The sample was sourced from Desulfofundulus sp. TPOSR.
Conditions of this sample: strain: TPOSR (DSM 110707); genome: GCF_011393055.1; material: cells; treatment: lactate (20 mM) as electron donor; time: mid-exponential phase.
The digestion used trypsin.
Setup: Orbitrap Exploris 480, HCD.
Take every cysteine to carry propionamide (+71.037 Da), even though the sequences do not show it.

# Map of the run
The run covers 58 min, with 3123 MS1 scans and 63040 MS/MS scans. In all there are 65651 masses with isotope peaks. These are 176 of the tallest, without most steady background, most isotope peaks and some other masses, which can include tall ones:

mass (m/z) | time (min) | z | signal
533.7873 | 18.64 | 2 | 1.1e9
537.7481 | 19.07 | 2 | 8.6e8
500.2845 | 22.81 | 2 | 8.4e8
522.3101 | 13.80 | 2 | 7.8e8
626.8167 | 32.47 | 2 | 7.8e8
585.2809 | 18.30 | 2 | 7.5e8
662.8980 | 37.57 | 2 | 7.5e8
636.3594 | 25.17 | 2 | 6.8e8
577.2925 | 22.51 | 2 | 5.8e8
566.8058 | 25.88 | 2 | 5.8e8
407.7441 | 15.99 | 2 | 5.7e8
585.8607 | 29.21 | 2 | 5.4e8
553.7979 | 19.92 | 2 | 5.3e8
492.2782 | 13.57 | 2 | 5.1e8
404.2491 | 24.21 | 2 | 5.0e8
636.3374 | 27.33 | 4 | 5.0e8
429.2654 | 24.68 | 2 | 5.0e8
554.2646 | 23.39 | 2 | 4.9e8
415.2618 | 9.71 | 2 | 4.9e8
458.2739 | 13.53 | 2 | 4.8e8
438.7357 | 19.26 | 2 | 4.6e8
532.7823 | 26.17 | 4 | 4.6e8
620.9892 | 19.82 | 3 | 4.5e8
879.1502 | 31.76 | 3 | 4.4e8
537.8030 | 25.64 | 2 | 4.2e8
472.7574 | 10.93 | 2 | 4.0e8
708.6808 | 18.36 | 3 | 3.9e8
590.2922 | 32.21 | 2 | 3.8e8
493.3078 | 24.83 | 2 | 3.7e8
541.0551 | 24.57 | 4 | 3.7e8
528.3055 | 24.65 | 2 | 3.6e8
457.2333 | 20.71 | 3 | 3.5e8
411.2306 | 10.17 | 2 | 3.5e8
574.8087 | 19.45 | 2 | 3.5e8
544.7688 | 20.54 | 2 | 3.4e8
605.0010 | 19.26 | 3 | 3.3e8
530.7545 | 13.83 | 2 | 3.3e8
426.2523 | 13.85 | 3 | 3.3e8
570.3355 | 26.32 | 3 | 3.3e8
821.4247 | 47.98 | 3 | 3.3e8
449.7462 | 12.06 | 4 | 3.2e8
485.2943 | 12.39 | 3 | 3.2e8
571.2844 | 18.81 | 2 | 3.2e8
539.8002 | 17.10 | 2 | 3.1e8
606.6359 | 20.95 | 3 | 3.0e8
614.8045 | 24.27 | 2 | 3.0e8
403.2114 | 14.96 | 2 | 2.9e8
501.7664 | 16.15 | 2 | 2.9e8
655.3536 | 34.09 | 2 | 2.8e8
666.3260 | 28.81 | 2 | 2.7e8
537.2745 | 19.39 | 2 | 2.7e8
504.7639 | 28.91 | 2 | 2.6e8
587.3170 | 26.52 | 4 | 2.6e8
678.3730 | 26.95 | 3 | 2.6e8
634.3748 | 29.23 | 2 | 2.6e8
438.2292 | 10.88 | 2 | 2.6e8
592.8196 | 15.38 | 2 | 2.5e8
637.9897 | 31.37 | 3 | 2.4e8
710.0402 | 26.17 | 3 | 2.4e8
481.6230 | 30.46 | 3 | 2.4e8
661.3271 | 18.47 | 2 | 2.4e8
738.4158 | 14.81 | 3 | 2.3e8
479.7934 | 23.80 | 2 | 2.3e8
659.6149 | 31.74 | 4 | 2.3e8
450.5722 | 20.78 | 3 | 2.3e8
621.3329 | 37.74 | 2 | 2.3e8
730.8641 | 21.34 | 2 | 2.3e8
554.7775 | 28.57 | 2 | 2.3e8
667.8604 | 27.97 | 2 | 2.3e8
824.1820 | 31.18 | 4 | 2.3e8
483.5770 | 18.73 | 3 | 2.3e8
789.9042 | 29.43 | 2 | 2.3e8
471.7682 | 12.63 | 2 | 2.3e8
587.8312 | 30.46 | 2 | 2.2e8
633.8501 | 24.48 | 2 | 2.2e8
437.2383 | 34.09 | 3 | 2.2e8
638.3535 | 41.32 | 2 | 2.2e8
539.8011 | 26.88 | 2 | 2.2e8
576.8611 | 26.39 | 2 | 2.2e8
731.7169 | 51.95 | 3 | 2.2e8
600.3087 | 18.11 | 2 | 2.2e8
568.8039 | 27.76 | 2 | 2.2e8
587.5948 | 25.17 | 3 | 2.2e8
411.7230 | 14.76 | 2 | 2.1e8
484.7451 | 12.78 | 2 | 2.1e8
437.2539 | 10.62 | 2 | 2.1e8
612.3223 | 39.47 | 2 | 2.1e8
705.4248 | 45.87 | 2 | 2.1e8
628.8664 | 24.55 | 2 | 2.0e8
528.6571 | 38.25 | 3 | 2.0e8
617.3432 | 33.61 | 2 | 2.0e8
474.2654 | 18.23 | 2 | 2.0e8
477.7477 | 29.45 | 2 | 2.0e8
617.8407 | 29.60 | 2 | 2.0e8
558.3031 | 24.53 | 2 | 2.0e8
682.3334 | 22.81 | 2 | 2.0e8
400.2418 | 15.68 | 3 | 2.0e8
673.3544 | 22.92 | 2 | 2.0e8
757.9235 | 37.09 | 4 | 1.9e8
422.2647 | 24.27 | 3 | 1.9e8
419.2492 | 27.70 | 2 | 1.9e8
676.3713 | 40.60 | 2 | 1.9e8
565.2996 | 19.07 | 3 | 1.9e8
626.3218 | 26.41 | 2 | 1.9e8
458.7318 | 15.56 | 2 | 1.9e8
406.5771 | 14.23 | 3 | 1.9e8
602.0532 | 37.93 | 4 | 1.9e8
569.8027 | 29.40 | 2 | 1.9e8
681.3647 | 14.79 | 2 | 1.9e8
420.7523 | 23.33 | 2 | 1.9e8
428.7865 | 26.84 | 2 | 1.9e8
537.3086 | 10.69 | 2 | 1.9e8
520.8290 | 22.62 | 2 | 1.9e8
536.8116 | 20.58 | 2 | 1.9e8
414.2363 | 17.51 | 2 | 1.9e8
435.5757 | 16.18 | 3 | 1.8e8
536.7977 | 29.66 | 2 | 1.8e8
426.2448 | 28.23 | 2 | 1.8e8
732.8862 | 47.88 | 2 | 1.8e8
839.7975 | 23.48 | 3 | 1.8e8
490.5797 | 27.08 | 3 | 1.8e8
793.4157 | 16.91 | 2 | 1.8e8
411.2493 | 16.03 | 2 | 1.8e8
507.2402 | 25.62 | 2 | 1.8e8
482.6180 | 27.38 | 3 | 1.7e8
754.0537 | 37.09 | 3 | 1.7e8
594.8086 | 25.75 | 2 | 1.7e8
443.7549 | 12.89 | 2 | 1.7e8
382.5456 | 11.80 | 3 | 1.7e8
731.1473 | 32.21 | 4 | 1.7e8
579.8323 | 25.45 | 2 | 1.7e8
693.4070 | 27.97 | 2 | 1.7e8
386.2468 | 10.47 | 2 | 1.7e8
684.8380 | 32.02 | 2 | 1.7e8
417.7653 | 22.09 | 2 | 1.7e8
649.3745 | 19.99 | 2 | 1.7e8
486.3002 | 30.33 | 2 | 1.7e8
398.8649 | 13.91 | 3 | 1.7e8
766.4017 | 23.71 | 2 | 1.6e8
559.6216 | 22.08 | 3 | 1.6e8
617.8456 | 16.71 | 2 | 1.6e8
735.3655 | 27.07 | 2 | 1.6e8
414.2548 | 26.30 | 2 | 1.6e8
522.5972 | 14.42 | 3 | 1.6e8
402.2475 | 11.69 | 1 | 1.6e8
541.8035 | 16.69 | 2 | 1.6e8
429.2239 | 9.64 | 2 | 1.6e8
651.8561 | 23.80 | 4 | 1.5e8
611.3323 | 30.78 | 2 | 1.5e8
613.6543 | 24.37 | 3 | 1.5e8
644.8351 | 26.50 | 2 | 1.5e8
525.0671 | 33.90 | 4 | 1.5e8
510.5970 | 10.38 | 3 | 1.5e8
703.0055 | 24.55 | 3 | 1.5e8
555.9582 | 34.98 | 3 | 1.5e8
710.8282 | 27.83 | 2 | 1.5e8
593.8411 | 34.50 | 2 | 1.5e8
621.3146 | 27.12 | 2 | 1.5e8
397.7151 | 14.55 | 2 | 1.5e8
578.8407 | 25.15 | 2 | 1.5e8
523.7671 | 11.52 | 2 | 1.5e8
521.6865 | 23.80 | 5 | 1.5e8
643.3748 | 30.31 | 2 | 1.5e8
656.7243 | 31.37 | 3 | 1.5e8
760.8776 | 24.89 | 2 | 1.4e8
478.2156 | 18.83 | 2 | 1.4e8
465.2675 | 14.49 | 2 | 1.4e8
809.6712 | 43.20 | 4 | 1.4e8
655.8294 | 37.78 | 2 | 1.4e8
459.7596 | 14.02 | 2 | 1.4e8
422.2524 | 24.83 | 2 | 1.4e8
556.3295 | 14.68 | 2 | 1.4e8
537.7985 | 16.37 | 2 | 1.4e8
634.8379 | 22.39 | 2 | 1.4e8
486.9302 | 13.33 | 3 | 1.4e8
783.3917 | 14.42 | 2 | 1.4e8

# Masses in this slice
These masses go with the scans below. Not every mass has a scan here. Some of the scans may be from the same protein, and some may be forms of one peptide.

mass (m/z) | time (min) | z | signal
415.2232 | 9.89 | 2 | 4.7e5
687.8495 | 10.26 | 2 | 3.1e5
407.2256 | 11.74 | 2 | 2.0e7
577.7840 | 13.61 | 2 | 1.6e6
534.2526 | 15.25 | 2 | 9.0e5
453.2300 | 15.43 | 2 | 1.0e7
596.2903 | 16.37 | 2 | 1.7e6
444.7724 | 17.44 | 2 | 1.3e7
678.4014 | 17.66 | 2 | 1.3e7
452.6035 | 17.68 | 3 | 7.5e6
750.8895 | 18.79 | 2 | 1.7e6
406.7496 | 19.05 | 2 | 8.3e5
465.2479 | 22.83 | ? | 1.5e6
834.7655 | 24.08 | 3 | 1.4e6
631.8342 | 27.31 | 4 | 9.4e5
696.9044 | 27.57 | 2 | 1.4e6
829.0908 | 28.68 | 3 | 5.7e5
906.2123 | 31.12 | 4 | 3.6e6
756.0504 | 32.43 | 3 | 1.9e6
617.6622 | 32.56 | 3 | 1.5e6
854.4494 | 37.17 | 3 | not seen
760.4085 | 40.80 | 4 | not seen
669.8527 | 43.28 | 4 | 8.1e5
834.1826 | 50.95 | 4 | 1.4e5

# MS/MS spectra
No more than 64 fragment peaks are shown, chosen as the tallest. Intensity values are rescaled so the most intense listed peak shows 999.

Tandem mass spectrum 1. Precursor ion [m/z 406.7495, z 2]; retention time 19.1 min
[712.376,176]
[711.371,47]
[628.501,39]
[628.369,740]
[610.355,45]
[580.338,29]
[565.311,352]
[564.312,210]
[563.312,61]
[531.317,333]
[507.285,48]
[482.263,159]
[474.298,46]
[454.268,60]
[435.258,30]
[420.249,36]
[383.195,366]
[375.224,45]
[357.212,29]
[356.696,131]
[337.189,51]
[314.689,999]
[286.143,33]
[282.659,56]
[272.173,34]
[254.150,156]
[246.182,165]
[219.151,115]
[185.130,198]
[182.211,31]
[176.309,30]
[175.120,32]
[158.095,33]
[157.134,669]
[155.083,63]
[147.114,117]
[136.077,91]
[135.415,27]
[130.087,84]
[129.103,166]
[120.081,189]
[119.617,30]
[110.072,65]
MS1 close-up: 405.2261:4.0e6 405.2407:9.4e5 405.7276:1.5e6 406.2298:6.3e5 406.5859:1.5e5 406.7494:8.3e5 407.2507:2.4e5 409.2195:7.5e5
Leading candidate: ALPGVEVK, 98%
Source protein: Fatty-acyl-CoA synthase (SAMN02745219_01463, A0A1M6FGX7, Desulfofundulus thermosubterraneus)
Identified fragments: {"y1-H2O": 129.103, "y1-NH3": 130.087, "y1": 147.114, "internal PG": 155.083, "a2": 157.134, "b2": 185.130, "y2": 246.182, "internal PGV": 254.150, "internal GVE": 286.143, "y6++": 314.689, "y3-H2O": 357.212, "y3": 375.224, "internal PGVE": 383.195, "y4": 474.298, "internal PGVEV": 482.263, "y5": 531.317, "y6-H2O": 610.355, "y6": 628.369}

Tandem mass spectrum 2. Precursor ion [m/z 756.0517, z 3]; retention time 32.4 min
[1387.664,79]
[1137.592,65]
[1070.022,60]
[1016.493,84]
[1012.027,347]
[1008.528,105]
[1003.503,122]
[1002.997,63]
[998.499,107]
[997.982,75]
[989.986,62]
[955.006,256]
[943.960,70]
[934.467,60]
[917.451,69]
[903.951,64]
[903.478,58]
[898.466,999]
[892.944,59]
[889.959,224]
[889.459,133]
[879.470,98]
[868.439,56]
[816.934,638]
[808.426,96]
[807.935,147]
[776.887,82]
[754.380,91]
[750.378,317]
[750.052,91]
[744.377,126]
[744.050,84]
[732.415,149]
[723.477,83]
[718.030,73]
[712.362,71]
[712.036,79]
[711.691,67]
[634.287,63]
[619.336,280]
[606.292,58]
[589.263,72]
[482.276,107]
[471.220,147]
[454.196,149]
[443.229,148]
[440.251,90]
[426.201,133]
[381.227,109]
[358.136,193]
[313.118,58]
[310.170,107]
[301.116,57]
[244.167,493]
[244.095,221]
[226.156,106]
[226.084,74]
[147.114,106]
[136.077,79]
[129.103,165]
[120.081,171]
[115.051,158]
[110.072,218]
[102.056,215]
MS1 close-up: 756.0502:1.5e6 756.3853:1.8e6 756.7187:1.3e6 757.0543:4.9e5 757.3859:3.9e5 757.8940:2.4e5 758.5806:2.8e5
Leading candidate: GGENIYPREIEEFLHTHPK, 99%
Source protein: Fatty-acyl-CoA synthase (SAMN02745219_01463, A0A1M6FGX7, Desulfofundulus thermosubterraneus)
Identified fragments: {"imm E": 102.056, "imm H": 110.072, "b2": 115.051, "imm F": 120.081, "y1-H2O": 129.103, "imm Y": 136.077, "y1": 147.114, "b3-H2O": 226.084, "y2-H2O": 226.156, "b3": 244.095, "y2": 244.167, "internal GEN": 301.116, "y5++": 310.170, "b4": 358.136, "y3": 381.227, "y7++": 440.251, "a5": 443.229, "b5-NH3": 454.196, "b5": 471.220, "y4": 482.276, "a6": 606.292, "y5": 619.336, "b6": 634.287, "y6": 732.415, "prec-H2O+++": 750.052, "prec-NH3+++": 750.378, "internal PREIEE": 754.380, "y13-H2O++": 807.935, "y13-NH3++": 808.426, "y13++": 816.934, "y14-H2O++": 889.459, "y14-NH3++": 889.959, "b15++": 892.944, "y14++": 898.466, "b16-H2O++": 934.467, "y15++": 955.006, "b17-H2O++": 1002.997, "y16-NH3++": 1003.503, "y8": 1008.528, "y16++": 1012.027, "b9": 1016.493, "y9": 1137.592, "b12": 1387.664}

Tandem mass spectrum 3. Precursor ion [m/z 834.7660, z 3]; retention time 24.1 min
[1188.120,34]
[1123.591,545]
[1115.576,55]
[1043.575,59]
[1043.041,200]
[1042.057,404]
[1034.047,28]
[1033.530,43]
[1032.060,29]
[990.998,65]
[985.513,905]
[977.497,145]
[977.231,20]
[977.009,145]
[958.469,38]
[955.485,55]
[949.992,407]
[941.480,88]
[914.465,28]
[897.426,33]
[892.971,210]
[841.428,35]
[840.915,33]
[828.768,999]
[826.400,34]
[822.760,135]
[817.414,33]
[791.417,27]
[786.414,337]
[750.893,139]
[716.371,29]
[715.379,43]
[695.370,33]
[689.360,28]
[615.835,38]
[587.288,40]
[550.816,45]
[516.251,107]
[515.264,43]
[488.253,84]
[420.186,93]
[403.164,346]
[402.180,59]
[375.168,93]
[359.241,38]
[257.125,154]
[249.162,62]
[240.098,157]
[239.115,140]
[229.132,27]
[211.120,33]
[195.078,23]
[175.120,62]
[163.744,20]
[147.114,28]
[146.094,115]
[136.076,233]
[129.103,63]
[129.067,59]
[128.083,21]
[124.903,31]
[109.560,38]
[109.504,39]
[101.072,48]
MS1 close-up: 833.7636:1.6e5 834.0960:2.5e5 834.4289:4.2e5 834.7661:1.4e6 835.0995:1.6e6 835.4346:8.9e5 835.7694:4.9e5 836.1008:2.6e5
Leading candidate: QQYIANNVAAAEEERKQAEALR, 99%
Source protein: ATP synthase subunit b (atpF, A0A1M6HP03, Desulfofundulus thermosubterraneus)
Identified fragments: {"a1": 101.072, "imm Y": 136.076, "y1": 175.120, "a2": 229.132, "b2-H2O": 239.115, "b2-NH3": 240.098, "b2": 257.125, "y3": 359.241, "b3-H2O": 402.180, "b3-NH3": 403.164, "b3": 420.186, "b4-H2O": 515.264, "b4-NH3": 516.251, "y9++": 550.816, "b5-NH3": 587.288, "y12++": 715.379, "y13++": 750.893, "y14++": 786.414, "prec-H2O+++": 828.768, "y16++": 892.971, "y17-NH3++": 941.480, "y17++": 949.992, "y18-NH3++": 977.009, "y18++": 985.513, "y19-NH3++": 1033.530, "y19++": 1042.057, "y20++": 1123.591}

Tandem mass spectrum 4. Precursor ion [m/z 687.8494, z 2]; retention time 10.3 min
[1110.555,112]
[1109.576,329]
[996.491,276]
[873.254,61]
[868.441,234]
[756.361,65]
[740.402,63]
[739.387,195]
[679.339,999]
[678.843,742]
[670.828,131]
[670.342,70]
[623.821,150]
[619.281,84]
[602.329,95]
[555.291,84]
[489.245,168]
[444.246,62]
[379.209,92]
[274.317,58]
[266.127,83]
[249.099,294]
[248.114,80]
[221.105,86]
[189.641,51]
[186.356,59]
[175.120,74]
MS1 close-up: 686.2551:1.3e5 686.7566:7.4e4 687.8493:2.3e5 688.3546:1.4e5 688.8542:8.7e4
Leading candidate: QHIQEHLANER, 99%
Source protein: DUF202 domain-containing protein (GFC01_14470, A0A6N7IU57, Desulfofundulus thermobenzoicus)
Identified fragments: {"y1": 175.120, "b2-H2O": 248.114, "b2-NH3": 249.099, "b2": 266.127, "b3": 379.209, "y4": 489.245, "y9++": 555.291, "y5": 602.329, "b5-NH3": 619.281, "y10++": 623.821, "prec-H2O++": 678.843, "prec-NH3++": 679.339, "y6": 739.387, "y7": 868.441, "y8": 996.491, "y9": 1109.576}

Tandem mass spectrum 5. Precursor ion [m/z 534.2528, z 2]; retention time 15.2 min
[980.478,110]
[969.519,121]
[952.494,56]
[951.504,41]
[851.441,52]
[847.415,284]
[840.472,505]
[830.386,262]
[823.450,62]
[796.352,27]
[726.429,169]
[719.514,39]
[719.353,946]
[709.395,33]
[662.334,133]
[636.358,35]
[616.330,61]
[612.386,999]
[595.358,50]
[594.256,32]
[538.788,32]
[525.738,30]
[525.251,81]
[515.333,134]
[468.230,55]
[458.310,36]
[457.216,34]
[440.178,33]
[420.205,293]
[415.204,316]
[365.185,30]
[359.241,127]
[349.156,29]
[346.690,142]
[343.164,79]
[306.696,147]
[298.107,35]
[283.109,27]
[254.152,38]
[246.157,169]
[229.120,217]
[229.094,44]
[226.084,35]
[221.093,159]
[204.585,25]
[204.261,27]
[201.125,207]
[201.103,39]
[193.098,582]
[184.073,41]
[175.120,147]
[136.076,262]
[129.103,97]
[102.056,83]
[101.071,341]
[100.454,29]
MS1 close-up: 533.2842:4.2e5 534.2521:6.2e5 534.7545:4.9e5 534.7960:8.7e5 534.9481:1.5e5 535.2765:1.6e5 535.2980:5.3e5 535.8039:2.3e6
Leading candidate: GYQGEICAR, 99%
Source protein: Fatty-acyl-CoA synthase (SAMN02745219_01463, A0A1M6FGX7, Desulfofundulus thermosubterraneus)
Identified fragments: {"imm Q": 101.071, "imm E": 102.056, "imm Y": 136.076, "y1": 175.120, "a2": 193.098, "b2": 221.093, "y2": 246.157, "b3": 349.156, "y7-H2O++": 415.204, "y3": 420.205, "prec-H2O++": 525.251, "prec-NH3++": 525.738, "y5": 662.334, "y6": 719.353, "y7-NH3": 830.386, "y7": 847.415}

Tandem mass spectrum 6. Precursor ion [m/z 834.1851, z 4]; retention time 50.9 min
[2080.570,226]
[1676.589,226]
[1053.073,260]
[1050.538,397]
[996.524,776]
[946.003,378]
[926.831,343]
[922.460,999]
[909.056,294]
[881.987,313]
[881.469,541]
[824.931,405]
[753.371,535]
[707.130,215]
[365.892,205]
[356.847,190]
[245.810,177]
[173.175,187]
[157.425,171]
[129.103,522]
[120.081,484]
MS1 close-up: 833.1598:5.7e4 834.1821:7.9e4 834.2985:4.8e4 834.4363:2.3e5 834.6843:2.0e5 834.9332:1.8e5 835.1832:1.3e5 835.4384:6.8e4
Leading candidate: CTALHGVPTMFITELEVLEKQPFDTSSLR, 90%
Source protein: Fatty-acyl-CoA synthase (SAMN02745219_01463, A0A1M6FGX7, Desulfofundulus thermosubterraneus)
Identified fragments: {"imm F": 120.081, "b7": 753.371, "y14++": 824.931, "y15++": 881.469, "y8": 922.460, "y16++": 946.003, "y17++": 996.524, "y9": 1050.538, "y18++": 1053.073}

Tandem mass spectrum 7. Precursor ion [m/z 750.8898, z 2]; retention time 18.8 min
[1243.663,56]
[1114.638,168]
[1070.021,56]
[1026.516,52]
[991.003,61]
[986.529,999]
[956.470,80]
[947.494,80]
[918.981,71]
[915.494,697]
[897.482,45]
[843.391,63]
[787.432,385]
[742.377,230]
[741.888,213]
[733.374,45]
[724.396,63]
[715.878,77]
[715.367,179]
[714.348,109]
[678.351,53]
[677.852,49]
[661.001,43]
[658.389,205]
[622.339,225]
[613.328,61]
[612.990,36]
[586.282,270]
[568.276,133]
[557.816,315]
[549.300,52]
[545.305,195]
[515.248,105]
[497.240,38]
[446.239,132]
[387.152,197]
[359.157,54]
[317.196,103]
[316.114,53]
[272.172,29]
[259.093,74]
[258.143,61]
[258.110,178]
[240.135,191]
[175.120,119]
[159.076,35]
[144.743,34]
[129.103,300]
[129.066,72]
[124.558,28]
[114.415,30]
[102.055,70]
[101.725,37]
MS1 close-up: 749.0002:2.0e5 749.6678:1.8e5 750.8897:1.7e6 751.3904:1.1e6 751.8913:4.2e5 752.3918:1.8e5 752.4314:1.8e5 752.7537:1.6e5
Leading candidate: AGEEKAQEIVEAAR, 99%
Source protein: ATP synthase subunit b (atpF, A0A1M6HP03, Desulfofundulus thermosubterraneus)
Identified fragments: {"imm E": 102.055, "b2": 129.066, "y1": 175.120, "b3": 258.110, "internal EE": 259.093, "internal GEE": 316.114, "y3": 317.196, "a4": 359.157, "b4": 387.152, "y4": 446.239, "b5-H2O": 497.240, "b5": 515.248, "y5": 545.305, "y10-NH3++": 549.300, "y10++": 557.816, "b6-H2O": 568.276, "b6": 586.282, "y11-H2O++": 613.328, "y11++": 622.339, "y6": 658.389, "y12-H2O++": 677.852, "y12-NH3++": 678.351, "b7": 714.348, "y13++": 715.367, "prec-H2O++": 741.888, "prec-NH3++": 742.377, "y7": 787.432, "b8": 843.391, "y8-H2O": 897.482, "y8": 915.494, "b9": 956.470, "y9": 986.529, "y10": 1114.638, "y11": 1243.663}

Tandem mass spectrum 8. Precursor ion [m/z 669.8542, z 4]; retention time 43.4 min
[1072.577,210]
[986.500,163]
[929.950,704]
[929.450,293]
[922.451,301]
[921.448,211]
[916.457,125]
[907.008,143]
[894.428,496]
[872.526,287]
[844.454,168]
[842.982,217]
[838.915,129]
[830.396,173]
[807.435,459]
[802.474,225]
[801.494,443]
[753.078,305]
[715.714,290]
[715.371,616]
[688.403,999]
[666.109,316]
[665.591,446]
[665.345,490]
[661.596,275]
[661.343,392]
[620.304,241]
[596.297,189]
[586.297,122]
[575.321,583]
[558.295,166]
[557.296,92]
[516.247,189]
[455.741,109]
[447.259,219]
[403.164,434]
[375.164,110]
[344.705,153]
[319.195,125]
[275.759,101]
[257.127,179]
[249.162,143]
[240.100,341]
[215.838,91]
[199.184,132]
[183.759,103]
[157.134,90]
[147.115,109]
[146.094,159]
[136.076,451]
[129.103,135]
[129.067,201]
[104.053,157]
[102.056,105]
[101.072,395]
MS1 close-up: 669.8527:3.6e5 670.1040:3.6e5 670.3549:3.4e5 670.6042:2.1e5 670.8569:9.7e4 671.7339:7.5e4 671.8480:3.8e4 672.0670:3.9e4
Leading candidate: QQYLAEMQKAREEAQAIIQQATK, 99%
Source protein: ATP synthase subunit b (atpF, A0A1M6HP03, Desulfofundulus thermosubterraneus)
Identified fragments: {"a1": 101.072, "imm E": 102.056, "imm M": 104.053, "y1-H2O": 129.103, "imm Y": 136.076, "y1": 147.115, "b2-NH3": 240.100, "b2": 257.127, "y3": 319.195, "y6++": 344.705, "b3-NH3": 403.164, "y4": 447.259, "b4-NH3": 516.247, "y5-NH3": 558.295, "y5": 575.321, "b5-H2O": 586.297, "b10++": 596.297, "prec-H2O++++": 665.345, "prec-NH3++++": 665.591, "y6": 688.403, "y19+++": 715.371, "y20+++": 753.078, "y7": 801.494, "y21+++": 807.435, "b14-NH3++": 830.396, "b14++": 838.915, "y15++": 842.982, "y8": 872.526, "b15-NH3++": 894.428, "y16++": 907.008, "b16-H2O++": 929.450, "b16-NH3++": 929.950, "b17-NH3++": 986.500, "y19++": 1072.577}

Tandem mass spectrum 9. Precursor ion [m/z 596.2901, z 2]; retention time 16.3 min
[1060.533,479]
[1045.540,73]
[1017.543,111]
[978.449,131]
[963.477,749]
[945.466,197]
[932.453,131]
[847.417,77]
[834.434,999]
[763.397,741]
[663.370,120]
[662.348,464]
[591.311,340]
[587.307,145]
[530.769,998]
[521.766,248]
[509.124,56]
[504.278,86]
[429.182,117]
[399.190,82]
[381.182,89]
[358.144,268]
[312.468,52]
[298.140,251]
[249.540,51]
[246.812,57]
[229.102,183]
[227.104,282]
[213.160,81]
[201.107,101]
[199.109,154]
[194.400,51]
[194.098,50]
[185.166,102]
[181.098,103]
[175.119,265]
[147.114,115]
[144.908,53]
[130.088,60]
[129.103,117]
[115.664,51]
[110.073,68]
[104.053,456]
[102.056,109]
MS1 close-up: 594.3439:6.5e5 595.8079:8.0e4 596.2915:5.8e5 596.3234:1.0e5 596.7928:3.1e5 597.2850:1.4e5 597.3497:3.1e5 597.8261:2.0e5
Leading candidate: MPEATASTIDR, 99%
Source protein: Fatty-acyl-CoA synthase (SAMN02745219_01463, A0A1M6FGX7, Desulfofundulus thermosubterraneus)
Identified fragments: {"imm E": 102.056, "imm M": 104.053, "y1": 175.119, "internal PE-CO": 199.109, "a2": 201.107, "internal PE": 227.104, "b2": 229.102, "internal PEA": 298.140, "b3": 358.144, "internal PEAT": 399.190, "b4": 429.182, "y4": 504.278, "y10-H2O++": 521.766, "y10++": 530.769, "y5": 591.311, "y6": 662.348, "y7": 763.397, "y8": 834.434, "y9-H2O": 945.466, "y9": 963.477, "y10": 1060.533}

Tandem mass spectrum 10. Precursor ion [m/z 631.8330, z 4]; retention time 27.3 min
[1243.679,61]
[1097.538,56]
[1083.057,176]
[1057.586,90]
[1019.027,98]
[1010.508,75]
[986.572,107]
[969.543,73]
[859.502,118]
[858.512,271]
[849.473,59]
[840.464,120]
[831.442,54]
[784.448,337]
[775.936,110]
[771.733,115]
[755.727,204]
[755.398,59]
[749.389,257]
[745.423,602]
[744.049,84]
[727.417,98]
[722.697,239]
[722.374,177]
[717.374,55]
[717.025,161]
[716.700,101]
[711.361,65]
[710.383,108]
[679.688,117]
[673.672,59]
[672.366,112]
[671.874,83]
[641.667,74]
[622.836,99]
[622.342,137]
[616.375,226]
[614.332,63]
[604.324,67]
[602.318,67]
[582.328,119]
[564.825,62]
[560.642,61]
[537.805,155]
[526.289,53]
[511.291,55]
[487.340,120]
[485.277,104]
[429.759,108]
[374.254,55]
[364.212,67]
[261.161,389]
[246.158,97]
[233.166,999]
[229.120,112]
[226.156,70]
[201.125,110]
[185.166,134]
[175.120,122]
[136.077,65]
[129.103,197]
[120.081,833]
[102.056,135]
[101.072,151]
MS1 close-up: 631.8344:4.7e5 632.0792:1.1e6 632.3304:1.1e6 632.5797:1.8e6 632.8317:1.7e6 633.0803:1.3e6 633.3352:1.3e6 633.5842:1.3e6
Leading candidate: no peptide assigned

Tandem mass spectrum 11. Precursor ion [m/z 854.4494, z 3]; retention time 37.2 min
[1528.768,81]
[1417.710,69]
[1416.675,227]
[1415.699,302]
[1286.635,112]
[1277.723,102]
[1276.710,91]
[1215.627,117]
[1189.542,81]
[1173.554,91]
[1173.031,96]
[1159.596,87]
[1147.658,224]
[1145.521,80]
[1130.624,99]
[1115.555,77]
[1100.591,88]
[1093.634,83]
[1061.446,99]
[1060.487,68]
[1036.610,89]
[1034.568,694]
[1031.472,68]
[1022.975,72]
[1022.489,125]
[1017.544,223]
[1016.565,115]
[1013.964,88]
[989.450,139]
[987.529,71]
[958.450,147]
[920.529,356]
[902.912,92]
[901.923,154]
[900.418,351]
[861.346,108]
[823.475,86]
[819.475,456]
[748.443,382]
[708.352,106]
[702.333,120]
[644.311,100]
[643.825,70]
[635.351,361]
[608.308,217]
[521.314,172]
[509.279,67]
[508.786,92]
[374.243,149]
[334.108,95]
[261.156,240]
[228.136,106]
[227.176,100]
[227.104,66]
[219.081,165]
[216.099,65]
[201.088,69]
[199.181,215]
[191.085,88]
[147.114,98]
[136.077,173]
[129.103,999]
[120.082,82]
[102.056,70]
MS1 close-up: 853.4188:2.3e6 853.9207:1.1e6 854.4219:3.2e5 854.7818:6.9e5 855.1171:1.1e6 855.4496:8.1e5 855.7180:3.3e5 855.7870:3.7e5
Leading candidate: no peptide assigned

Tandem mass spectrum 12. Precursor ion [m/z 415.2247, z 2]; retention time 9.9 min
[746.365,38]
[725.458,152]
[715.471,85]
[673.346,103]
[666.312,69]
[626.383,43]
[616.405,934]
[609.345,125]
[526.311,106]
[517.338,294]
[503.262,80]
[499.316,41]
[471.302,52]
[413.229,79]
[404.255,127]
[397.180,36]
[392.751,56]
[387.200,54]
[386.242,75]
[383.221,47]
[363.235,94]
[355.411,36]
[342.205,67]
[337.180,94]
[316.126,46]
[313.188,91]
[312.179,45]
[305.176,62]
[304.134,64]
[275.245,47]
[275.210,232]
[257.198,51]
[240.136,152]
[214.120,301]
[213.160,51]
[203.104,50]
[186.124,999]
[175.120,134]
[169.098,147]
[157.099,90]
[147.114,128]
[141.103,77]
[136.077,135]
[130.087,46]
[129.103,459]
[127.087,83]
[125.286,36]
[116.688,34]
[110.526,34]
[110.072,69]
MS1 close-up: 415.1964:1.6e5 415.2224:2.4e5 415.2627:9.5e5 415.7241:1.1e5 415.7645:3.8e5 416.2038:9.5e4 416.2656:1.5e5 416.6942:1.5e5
Leading candidate: GVM[Oxidation]LTHR, 98%
Source protein: Fatty-acyl-CoA synthase (SAMN02745219_01463, A0A1M6FGX7, Desulfofundulus thermosubterraneus)
Identified fragments: {"imm H": 110.072, "a2": 129.103, "b2": 157.099, "y1": 175.120, "b3-CH4SO": 240.136, "b3": 304.134, "y5-CH4SO++": 305.176, "y2": 312.179, "y5++": 337.180, "prec-CH4SO++": 383.221, "y3": 413.229, "y4": 526.311, "y5": 673.346}

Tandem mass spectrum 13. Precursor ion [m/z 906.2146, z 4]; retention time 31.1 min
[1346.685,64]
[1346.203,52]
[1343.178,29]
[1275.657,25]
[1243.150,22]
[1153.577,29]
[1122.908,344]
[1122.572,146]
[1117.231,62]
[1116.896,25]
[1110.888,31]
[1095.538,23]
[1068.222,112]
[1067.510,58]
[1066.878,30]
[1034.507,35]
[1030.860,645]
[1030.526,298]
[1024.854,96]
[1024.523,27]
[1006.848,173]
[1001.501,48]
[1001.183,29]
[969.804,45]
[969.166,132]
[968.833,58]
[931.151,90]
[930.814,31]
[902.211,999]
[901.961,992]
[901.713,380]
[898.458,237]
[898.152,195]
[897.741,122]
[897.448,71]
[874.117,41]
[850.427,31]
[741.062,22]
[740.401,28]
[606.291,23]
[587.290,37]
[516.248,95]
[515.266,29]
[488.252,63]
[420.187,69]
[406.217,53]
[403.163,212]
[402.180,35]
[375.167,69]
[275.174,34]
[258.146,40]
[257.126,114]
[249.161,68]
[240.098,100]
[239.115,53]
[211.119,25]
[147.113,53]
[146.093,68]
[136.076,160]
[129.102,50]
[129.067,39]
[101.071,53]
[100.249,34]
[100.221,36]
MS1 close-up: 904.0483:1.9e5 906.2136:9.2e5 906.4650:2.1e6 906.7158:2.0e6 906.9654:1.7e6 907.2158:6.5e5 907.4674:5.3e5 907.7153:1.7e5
Against scan 3, this peptide measures about 1119.55 Da heavier. Recurring here: that scan's b2 and b3. Moved by the same mass, divided by the ion's charge: that scan's y14++ to 1346.203 (y23++ here).
Leading candidate: QQYIANNVAAAEEERKQAEALRQQYLAEMQK, 90%
Source protein: ATP synthase subunit b (atpF, A0A1M6HP03, Desulfofundulus thermosubterraneus)
Identified fragments: {"a1": 101.071, "y1-H2O": 129.102, "imm Y": 136.076, "y1": 147.113, "b2-H2O": 239.115, "b2-NH3": 240.098, "b2": 257.126, "y2-NH3": 258.146, "y2": 275.174, "b3-H2O": 402.180, "b3-NH3": 403.163, "y3": 406.217, "b3": 420.187, "b4-H2O": 515.266, "b4-NH3": 516.248, "b5-NH3": 587.290, "y5": 606.291, "y21+++": 850.427, "y22+++": 874.117, "prec-H2O++++": 901.713, "prec-NH3++++": 901.961, "prec-NH3++++ isotope": 902.211, "y24+++": 930.814, "y24+++ isotope": 931.151, "y25+++": 968.833, "y25+++ isotope": 969.166, "y26+++": 1006.848, "y27+++": 1030.526, "y27+++ isotope": 1030.860, "y28+++": 1068.222, "y29+++": 1122.572, "y29+++ isotope": 1122.908, "y23++": 1346.203}

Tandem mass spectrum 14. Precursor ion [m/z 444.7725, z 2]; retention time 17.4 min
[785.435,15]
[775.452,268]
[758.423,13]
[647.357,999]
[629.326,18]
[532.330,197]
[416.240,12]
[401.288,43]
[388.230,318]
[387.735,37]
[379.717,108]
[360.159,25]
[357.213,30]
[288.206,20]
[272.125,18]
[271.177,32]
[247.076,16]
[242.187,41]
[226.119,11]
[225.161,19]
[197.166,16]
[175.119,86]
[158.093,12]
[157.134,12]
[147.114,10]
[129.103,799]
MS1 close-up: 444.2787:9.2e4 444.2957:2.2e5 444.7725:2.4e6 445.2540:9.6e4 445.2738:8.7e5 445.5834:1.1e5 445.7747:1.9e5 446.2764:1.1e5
Leading candidate: IKDMIIR, 80%; or LKDMIIR, 15%
The sequence fits with Ile and with Leu.
Source protein: Fatty-acyl-CoA synthase (SAMN02745219_01463, A0A1M6FGX7, Desulfofundulus thermosubterraneus)
Identified fragments for the leading candidate: {"y1-NH3": 158.093, "y1": 175.119, "b2-NH3": 225.161, "b2": 242.187, "internal DM": 247.076, "y2-NH3": 271.177, "y2": 288.206, "b3": 357.213, "internal DMI": 360.159, "y6-NH3++": 379.717, "y6++": 388.230, "y3": 401.288, "y4": 532.330, "y5": 647.357, "y6-NH3": 758.423, "y6": 775.452}

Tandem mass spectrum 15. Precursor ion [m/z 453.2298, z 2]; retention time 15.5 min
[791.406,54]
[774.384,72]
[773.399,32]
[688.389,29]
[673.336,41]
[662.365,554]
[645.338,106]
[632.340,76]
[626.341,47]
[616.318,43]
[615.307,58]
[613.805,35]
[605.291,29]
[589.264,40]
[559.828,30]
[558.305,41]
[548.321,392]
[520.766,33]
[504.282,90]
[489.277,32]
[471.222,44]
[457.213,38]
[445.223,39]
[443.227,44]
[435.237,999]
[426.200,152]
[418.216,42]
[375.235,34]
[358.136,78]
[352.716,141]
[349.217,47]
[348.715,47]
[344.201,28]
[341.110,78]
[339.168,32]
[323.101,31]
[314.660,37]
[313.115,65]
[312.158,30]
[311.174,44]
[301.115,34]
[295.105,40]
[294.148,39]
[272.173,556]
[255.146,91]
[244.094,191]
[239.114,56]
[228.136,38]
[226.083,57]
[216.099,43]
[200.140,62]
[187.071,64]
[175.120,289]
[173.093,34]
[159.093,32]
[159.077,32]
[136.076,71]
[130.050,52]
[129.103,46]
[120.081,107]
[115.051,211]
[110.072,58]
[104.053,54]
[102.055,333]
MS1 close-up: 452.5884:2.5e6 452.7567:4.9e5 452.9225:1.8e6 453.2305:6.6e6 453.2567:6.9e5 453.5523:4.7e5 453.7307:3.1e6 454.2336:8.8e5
Compared with scan 2, this peptide measures about 1360.69 Da lighter. Recurring here: scan 2's b2, b3, b4 and b5.
Leading candidate: GGENIYPR, 99%
Source protein: Fatty-acyl-CoA synthase (SAMN02745219_01463, A0A1M6FGX7, Desulfofundulus thermosubterraneus)
Identified fragments: {"imm E": 102.055, "b2": 115.051, "imm Y": 136.076, "internal GE-CO": 159.077, "y1": 175.120, "internal GE": 187.071, "internal NI-CO": 200.140, "a3": 216.099, "b3-H2O": 226.083, "internal NI": 228.136, "b3": 244.094, "y2-NH3": 255.146, "y2": 272.173, "internal GEN": 301.115, "b4-NH3": 341.110, "b4": 358.136, "y3": 435.237, "a5": 443.227, "b5": 471.222, "y4": 548.321, "y5-NH3": 645.338, "y5": 662.365, "y6-H2O": 773.399, "y6-NH3": 774.384, "y6": 791.406}

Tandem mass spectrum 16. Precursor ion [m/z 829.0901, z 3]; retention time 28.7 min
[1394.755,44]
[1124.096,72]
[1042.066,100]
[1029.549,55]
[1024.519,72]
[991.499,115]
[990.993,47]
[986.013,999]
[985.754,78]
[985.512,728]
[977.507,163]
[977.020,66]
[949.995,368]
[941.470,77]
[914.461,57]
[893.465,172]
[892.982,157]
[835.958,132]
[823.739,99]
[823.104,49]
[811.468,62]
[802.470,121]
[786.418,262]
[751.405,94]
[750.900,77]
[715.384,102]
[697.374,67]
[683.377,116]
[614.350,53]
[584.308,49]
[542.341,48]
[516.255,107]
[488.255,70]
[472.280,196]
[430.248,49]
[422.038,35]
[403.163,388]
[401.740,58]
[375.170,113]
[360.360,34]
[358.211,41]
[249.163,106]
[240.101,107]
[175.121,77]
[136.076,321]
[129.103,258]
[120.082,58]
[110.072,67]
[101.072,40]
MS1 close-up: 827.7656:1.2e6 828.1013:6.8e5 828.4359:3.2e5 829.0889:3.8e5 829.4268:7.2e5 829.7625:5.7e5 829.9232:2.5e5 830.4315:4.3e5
Relative to scan 3, the neutral mass is about 17.03 Da lighter. Shared peaks include scan 3's y1, y12++, y13++, y14++, y16++, y17++, y18++ and y19++. Shifted by that mass: scan 3's b2 to 240.101, b3 to 403.163.
Leading candidate: [Gln->pyro-Glu]-QQYIANNVAAAEEERKQAEALR, 90%
Source protein: ATP synthase subunit b (atpF, A0A1M6HP03, Desulfofundulus thermosubterraneus)
Identified fragments: {"imm Q": 101.072, "imm Y": 136.076, "y1": 175.121, "b2": 240.101, "a3": 375.170, "b3": 403.163, "a4": 488.255, "b4": 516.255, "y12++": 715.384, "y13++": 750.900, "y13++ isotope": 751.405, "y14++": 786.418, "prec-H2O+++": 823.104, "y15++": 835.958, "y16++": 892.982, "b8": 914.461, "y17-NH3++": 941.470, "y17++": 949.995, "y18-NH3++": 977.020, "y18++": 985.512, "y18++ isotope": 986.013, "b18-NH3++": 990.993, "y19++": 1042.066}

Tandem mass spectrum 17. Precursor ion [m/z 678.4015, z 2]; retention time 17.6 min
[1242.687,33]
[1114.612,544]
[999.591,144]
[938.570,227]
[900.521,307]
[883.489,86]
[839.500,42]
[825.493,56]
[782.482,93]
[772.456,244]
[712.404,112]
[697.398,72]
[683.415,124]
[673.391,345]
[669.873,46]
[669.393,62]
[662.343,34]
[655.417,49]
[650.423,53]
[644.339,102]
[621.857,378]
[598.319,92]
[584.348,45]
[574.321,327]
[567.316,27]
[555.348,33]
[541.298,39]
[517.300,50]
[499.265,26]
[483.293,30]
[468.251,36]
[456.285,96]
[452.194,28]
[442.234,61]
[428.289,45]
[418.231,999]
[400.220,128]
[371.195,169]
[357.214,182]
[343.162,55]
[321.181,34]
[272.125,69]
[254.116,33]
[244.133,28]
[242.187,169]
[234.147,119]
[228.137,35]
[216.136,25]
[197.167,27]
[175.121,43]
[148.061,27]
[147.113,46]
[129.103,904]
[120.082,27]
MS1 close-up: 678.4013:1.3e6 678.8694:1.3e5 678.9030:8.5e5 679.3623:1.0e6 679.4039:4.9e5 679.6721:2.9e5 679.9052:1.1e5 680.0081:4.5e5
Leading candidate: IKDVQVVGVPSSK, 99%
Source protein: Fatty-acyl-CoA synthase (SAMN02745219_01463, A0A1M6FGX7, Desulfofundulus thermosubterraneus)
Identified fragments: {"y1-H2O": 129.103, "y1": 147.113, "y2-H2O": 216.136, "internal VQ": 228.137, "y2": 234.147, "b2": 242.187, "internal PSS-H2O": 254.116, "internal PSS": 272.125, "y3": 321.181, "internal DVQ": 343.162, "b3": 357.214, "internal VPSS": 371.195, "y4-H2O": 400.220, "y4": 418.231, "a4": 428.289, "internal DVQV": 442.234, "b4": 456.285, "y5": 517.300, "b5-NH3": 567.316, "y6": 574.321, "b5": 584.348, "y12++": 621.857, "a6": 655.417, "prec-H2O++": 669.393, "y7": 673.391, "b6": 683.415, "y8": 772.456, "b7": 782.482, "b8": 839.500, "y9-NH3": 883.489, "y9": 900.521, "b9": 938.570, "y10": 999.591, "y11": 1114.612}

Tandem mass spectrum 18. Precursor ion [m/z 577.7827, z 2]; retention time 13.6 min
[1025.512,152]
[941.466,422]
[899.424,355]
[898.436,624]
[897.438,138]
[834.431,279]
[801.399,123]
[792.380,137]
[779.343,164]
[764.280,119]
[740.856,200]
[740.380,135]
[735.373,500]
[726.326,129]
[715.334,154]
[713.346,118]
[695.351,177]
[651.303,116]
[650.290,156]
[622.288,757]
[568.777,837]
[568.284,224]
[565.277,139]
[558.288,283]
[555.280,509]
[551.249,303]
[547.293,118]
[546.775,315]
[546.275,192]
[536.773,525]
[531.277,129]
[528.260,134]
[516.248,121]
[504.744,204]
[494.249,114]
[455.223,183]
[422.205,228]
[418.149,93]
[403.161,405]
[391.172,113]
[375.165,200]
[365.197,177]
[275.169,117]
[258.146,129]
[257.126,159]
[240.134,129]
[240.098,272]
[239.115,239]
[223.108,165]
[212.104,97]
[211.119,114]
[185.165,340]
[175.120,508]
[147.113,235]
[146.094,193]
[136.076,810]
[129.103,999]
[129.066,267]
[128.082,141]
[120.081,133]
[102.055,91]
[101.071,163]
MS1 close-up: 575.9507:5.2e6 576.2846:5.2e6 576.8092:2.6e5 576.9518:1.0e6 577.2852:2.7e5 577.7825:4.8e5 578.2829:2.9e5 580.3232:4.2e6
Against scan 13, this peptide measures about 2467.28 Da lighter. Shared peaks include scan 13's b2, y1 and y2.
Leading candidate: QQYLAEM[Oxidation]QK, 99%
Source protein: ATP synthase subunit b (atpF, A0A1M6HP03, Desulfofundulus thermosubterraneus)
Identified fragments: {"a1": 101.071, "imm E": 102.055, "y1-H2O": 129.103, "imm Y": 136.076, "y1": 147.113, "b2-H2O": 239.115, "b2-NH3": 240.098, "b2": 257.126, "y2-NH3": 258.146, "y2": 275.169, "b3-NH3": 403.161, "y3": 422.205, "y8-H2O++": 504.744, "b4-NH3": 516.248, "y4": 551.249, "y5-CH4SO": 558.288, "prec-H2O++": 568.777, "y5": 622.288, "b6-H2O": 715.334, "y6": 735.373, "y7": 898.436}

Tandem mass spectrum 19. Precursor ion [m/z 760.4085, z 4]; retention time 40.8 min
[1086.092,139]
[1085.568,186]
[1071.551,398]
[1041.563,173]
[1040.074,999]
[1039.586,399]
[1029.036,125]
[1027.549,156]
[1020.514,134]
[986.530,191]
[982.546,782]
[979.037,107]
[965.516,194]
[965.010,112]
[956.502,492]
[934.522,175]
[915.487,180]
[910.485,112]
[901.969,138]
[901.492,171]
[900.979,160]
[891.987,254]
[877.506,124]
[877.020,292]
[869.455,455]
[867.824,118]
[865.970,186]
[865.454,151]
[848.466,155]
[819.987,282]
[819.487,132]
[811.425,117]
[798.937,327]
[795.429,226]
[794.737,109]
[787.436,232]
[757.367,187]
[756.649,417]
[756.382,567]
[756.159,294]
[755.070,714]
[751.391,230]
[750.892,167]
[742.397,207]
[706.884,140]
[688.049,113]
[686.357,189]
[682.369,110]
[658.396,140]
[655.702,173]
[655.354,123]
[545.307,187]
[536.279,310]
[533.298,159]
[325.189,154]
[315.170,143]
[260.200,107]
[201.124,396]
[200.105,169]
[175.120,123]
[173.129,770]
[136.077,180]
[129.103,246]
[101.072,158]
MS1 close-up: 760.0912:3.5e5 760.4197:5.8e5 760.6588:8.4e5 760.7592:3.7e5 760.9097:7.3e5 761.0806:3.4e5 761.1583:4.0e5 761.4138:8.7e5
Relative to scan 7, the neutral mass is about 1537.84 Da heavier. Shared peaks include that scan's y1, y5, y6, y7, y8 and y9.
Leading candidate: AREEAQAIIQQATKAGEEKAQEIVEAAR, 90%
Source protein: ATP synthase subunit b (atpF, A0A1M6HP03, Desulfofundulus thermosubterraneus)
Identified fragments: {"imm Q": 101.072, "y1": 175.120, "y5": 545.307, "b12++": 655.354, "y6": 658.396, "y19+++": 686.357, "y14++": 750.892, "b21+++": 751.391, "prec-NH3++++": 756.159, "b7": 756.382, "y7": 787.436, "y16++": 865.454, "b8": 869.455, "y17-H2O++": 891.987, "y17++": 900.979, "y8": 915.487, "y18-NH3++": 956.502, "y18++": 965.010, "b9-NH3": 965.516, "b9": 982.546, "y9": 986.530, "y19-NH3++": 1020.514, "y19++": 1029.036, "y20++": 1085.568}

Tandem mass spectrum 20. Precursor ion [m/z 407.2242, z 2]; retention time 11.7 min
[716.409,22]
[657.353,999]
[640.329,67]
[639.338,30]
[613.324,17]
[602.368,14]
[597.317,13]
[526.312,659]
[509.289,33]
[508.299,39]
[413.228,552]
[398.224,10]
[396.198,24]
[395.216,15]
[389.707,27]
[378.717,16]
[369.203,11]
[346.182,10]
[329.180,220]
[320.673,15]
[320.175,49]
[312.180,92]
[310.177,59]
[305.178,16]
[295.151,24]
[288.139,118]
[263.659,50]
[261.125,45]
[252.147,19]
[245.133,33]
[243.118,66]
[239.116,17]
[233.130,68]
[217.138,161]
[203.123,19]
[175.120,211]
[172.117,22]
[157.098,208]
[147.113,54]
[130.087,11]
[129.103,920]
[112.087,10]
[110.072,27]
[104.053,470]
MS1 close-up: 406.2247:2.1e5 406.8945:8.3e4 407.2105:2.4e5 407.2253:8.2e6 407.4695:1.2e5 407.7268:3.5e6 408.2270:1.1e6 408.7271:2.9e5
Against scan 12, this peptide measures about 16.00 Da lighter. Shared peaks include scan 12's b2, y1, y2, y3 and y4. Moved by the same mass, divided by the ion's charge: scan 12's b3 to 288.139, y5 to 657.353, y5++ to 329.180.
Leading candidate: GVMLTHR, 99%
Source protein: Fatty-acyl-CoA synthase (SAMN02745219_01463, A0A1M6FGX7, Desulfofundulus thermosubterraneus)
Identified fragments: {"imm M": 104.053, "imm H": 110.072, "imm R-NH3": 112.087, "a2": 129.103, "b2": 157.098, "y1": 175.120, "internal ML-CO": 217.138, "internal TH": 239.116, "internal ML": 245.133, "y4++": 263.659, "b3": 288.139, "y2-NH3": 295.151, "y2": 312.180, "y5-H2O++": 320.175, "y5++": 329.180, "internal MLT": 346.182, "y6++": 378.717, "y3-H2O": 395.216, "y3-NH3": 396.198, "prec-H2O++": 398.224, "y3": 413.228, "y4-H2O": 508.299, "y4-NH3": 509.289, "y4": 526.312, "b6": 639.338, "y5-NH3": 640.329, "y5": 657.353}

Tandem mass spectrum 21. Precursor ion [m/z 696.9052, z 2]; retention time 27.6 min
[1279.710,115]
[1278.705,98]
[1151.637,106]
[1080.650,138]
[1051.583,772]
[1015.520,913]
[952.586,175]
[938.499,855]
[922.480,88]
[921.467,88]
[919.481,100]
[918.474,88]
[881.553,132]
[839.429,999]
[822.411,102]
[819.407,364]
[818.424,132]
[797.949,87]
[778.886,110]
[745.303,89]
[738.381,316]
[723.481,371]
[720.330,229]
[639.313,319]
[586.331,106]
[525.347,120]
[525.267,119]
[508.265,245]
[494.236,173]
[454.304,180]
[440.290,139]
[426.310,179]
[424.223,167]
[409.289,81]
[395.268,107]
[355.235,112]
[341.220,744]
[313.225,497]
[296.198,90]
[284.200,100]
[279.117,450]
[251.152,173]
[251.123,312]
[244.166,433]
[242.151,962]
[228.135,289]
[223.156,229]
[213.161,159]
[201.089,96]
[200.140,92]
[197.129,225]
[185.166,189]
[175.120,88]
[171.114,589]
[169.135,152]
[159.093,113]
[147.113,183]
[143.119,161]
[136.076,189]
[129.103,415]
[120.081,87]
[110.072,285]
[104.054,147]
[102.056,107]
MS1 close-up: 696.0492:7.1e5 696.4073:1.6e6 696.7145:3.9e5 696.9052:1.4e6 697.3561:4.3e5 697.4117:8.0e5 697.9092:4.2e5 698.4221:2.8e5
Leading candidate: IGAVLVTVNTNYK with an M+1 precursor, 99%
Source protein: Fatty-acyl-CoA synthase (SAMN02745219_01463, A0A1M6FGX7, Desulfofundulus thermosubterraneus)
Identified fragments: {"y1-H2O": 129.103, "imm Y": 136.076, "a2": 143.119, "y1": 147.113, "b2": 171.114, "internal VL-CO": 185.166, "internal VL": 213.161, "internal GAV": 228.135, "b3": 242.151, "internal AVL": 284.200, "a4": 313.225, "b4": 341.220, "y3": 424.223, "a5": 426.310, "b5": 454.304, "y4": 525.267, "y5": 639.313, "y6": 738.381, "y7": 839.429, "y8-NH3": 921.467, "y8": 938.499, "y9": 1051.583, "y12": 1278.705, "y12 isotope": 1279.710}

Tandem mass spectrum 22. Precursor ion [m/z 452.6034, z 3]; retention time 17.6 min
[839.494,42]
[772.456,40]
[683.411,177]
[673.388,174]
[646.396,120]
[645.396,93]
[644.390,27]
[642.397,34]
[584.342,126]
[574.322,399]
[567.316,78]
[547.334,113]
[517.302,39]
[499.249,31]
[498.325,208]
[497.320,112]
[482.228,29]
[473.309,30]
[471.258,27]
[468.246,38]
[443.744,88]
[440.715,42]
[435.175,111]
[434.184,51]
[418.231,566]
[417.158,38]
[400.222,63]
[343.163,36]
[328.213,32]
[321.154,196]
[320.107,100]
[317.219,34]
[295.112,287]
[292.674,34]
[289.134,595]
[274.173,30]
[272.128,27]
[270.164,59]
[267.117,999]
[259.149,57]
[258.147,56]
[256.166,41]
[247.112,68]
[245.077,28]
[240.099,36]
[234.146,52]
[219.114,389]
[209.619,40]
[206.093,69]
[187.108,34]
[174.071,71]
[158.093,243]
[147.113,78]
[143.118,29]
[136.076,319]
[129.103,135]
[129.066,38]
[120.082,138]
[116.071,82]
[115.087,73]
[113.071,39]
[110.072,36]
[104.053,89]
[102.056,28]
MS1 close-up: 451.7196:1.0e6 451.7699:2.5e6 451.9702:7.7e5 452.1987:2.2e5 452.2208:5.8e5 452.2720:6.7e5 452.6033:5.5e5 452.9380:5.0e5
The same neutral mass as scan 17, at another charge and at about the same time. Recurring here: scan 17's b8, y1, y2, y4, y5, y6, y7 and y8.
Leading candidate: IKDVQVVGVPSSK, 99%
Source protein: Fatty-acyl-CoA synthase (SAMN02745219_01463, A0A1M6FGX7, Desulfofundulus thermosubterraneus)
Identified fragments: {"y1-H2O": 129.103, "y1": 147.113, "y4++": 209.619, "y2": 234.146, "internal VVG": 256.166, "y5++": 259.149, "b5++": 292.674, "internal DVQ": 343.163, "y4-H2O": 400.222, "y4": 418.231, "internal KDVQ": 471.258, "y5": 517.302, "b5-NH3": 567.316, "y6": 574.322, "b5": 584.342, "y7": 673.388, "b6": 683.411, "y8": 772.456, "b8": 839.494}

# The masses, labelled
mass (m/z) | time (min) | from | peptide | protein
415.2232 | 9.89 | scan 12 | GVM[Oxidation]LTHR | Fatty-acyl-CoA synthase (A0A1M6FGX7)
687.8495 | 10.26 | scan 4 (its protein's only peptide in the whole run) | QHIQEHLANER | DUF202 domain-containing protein (A0A6N7IU57) (rests on one peptide)
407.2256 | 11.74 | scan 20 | GVMLTHR | Fatty-acyl-CoA synthase (A0A1M6FGX7)
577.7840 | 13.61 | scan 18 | QQYLAEM[Oxidation]QK | atpF
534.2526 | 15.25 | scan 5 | GYQGEICAR | Fatty-acyl-CoA synthase (A0A1M6FGX7)
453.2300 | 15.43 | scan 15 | GGENIYPR | Fatty-acyl-CoA synthase (A0A1M6FGX7)
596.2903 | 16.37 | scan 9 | MPEATASTIDR | Fatty-acyl-CoA synthase (A0A1M6FGX7)
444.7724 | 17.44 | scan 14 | IKDMIIR (I or L uncertain) | Fatty-acyl-CoA synthase (A0A1M6FGX7)
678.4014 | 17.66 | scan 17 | IKDVQVVGVPSSK | Fatty-acyl-CoA synthase (A0A1M6FGX7)
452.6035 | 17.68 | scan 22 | IKDVQVVGVPSSK | Fatty-acyl-CoA synthase (A0A1M6FGX7)
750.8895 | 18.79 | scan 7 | AGEEKAQEIVEAAR | atpF
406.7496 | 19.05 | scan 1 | ALPGVEVK | Fatty-acyl-CoA synthase (A0A1M6FGX7)
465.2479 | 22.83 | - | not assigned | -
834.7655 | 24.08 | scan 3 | QQYIANNVAAAEEERKQAEALR | atpF
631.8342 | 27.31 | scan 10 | not assigned | -
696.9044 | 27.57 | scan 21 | IGAVLVTVNTNYK with an M+1 precursor | Fatty-acyl-CoA synthase (A0A1M6FGX7)
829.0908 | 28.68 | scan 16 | [Gln->pyro-Glu]-QQYIANNVAAAEEERKQAEALR | atpF
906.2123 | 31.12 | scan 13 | QQYIANNVAAAEEERKQAEALRQQYLAEMQK | atpF
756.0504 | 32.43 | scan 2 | GGENIYPREIEEFLHTHPK | Fatty-acyl-CoA synthase (A0A1M6FGX7)
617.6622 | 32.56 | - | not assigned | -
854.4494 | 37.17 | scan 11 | not assigned | -
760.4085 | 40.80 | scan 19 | AREEAQAIIQQATKAGEEKAQEIVEAAR | atpF
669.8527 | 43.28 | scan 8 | QQYLAEMQKAREEAQAIIQQATK | atpF
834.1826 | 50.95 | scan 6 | CTALHGVPTMFITELEVLEKQPFDTSSLR | Fatty-acyl-CoA synthase (A0A1M6FGX7)

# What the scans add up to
- Scans 1, 2, 5, 6, 9, 12, 14, 15, 17, 20, 21 and 22: 10 peptides of Fatty-acyl-CoA synthase (SAMN02745219_01463, A0A1M6FGX7, Desulfofundulus thermosubterraneus). These scans cover residues 82-94, 207-213, 280-308, 366-373, 386-394, 405-415 and 439-477 of its 554 residues.
- Scans 3, 7, 8, 13, 16, 18 and 19: 6 peptides of ATP synthase subunit b (atpF, A0A1M6HP03, Desulfofundulus thermosubterraneus). These scans cover residues 40-98 of its 164 residues.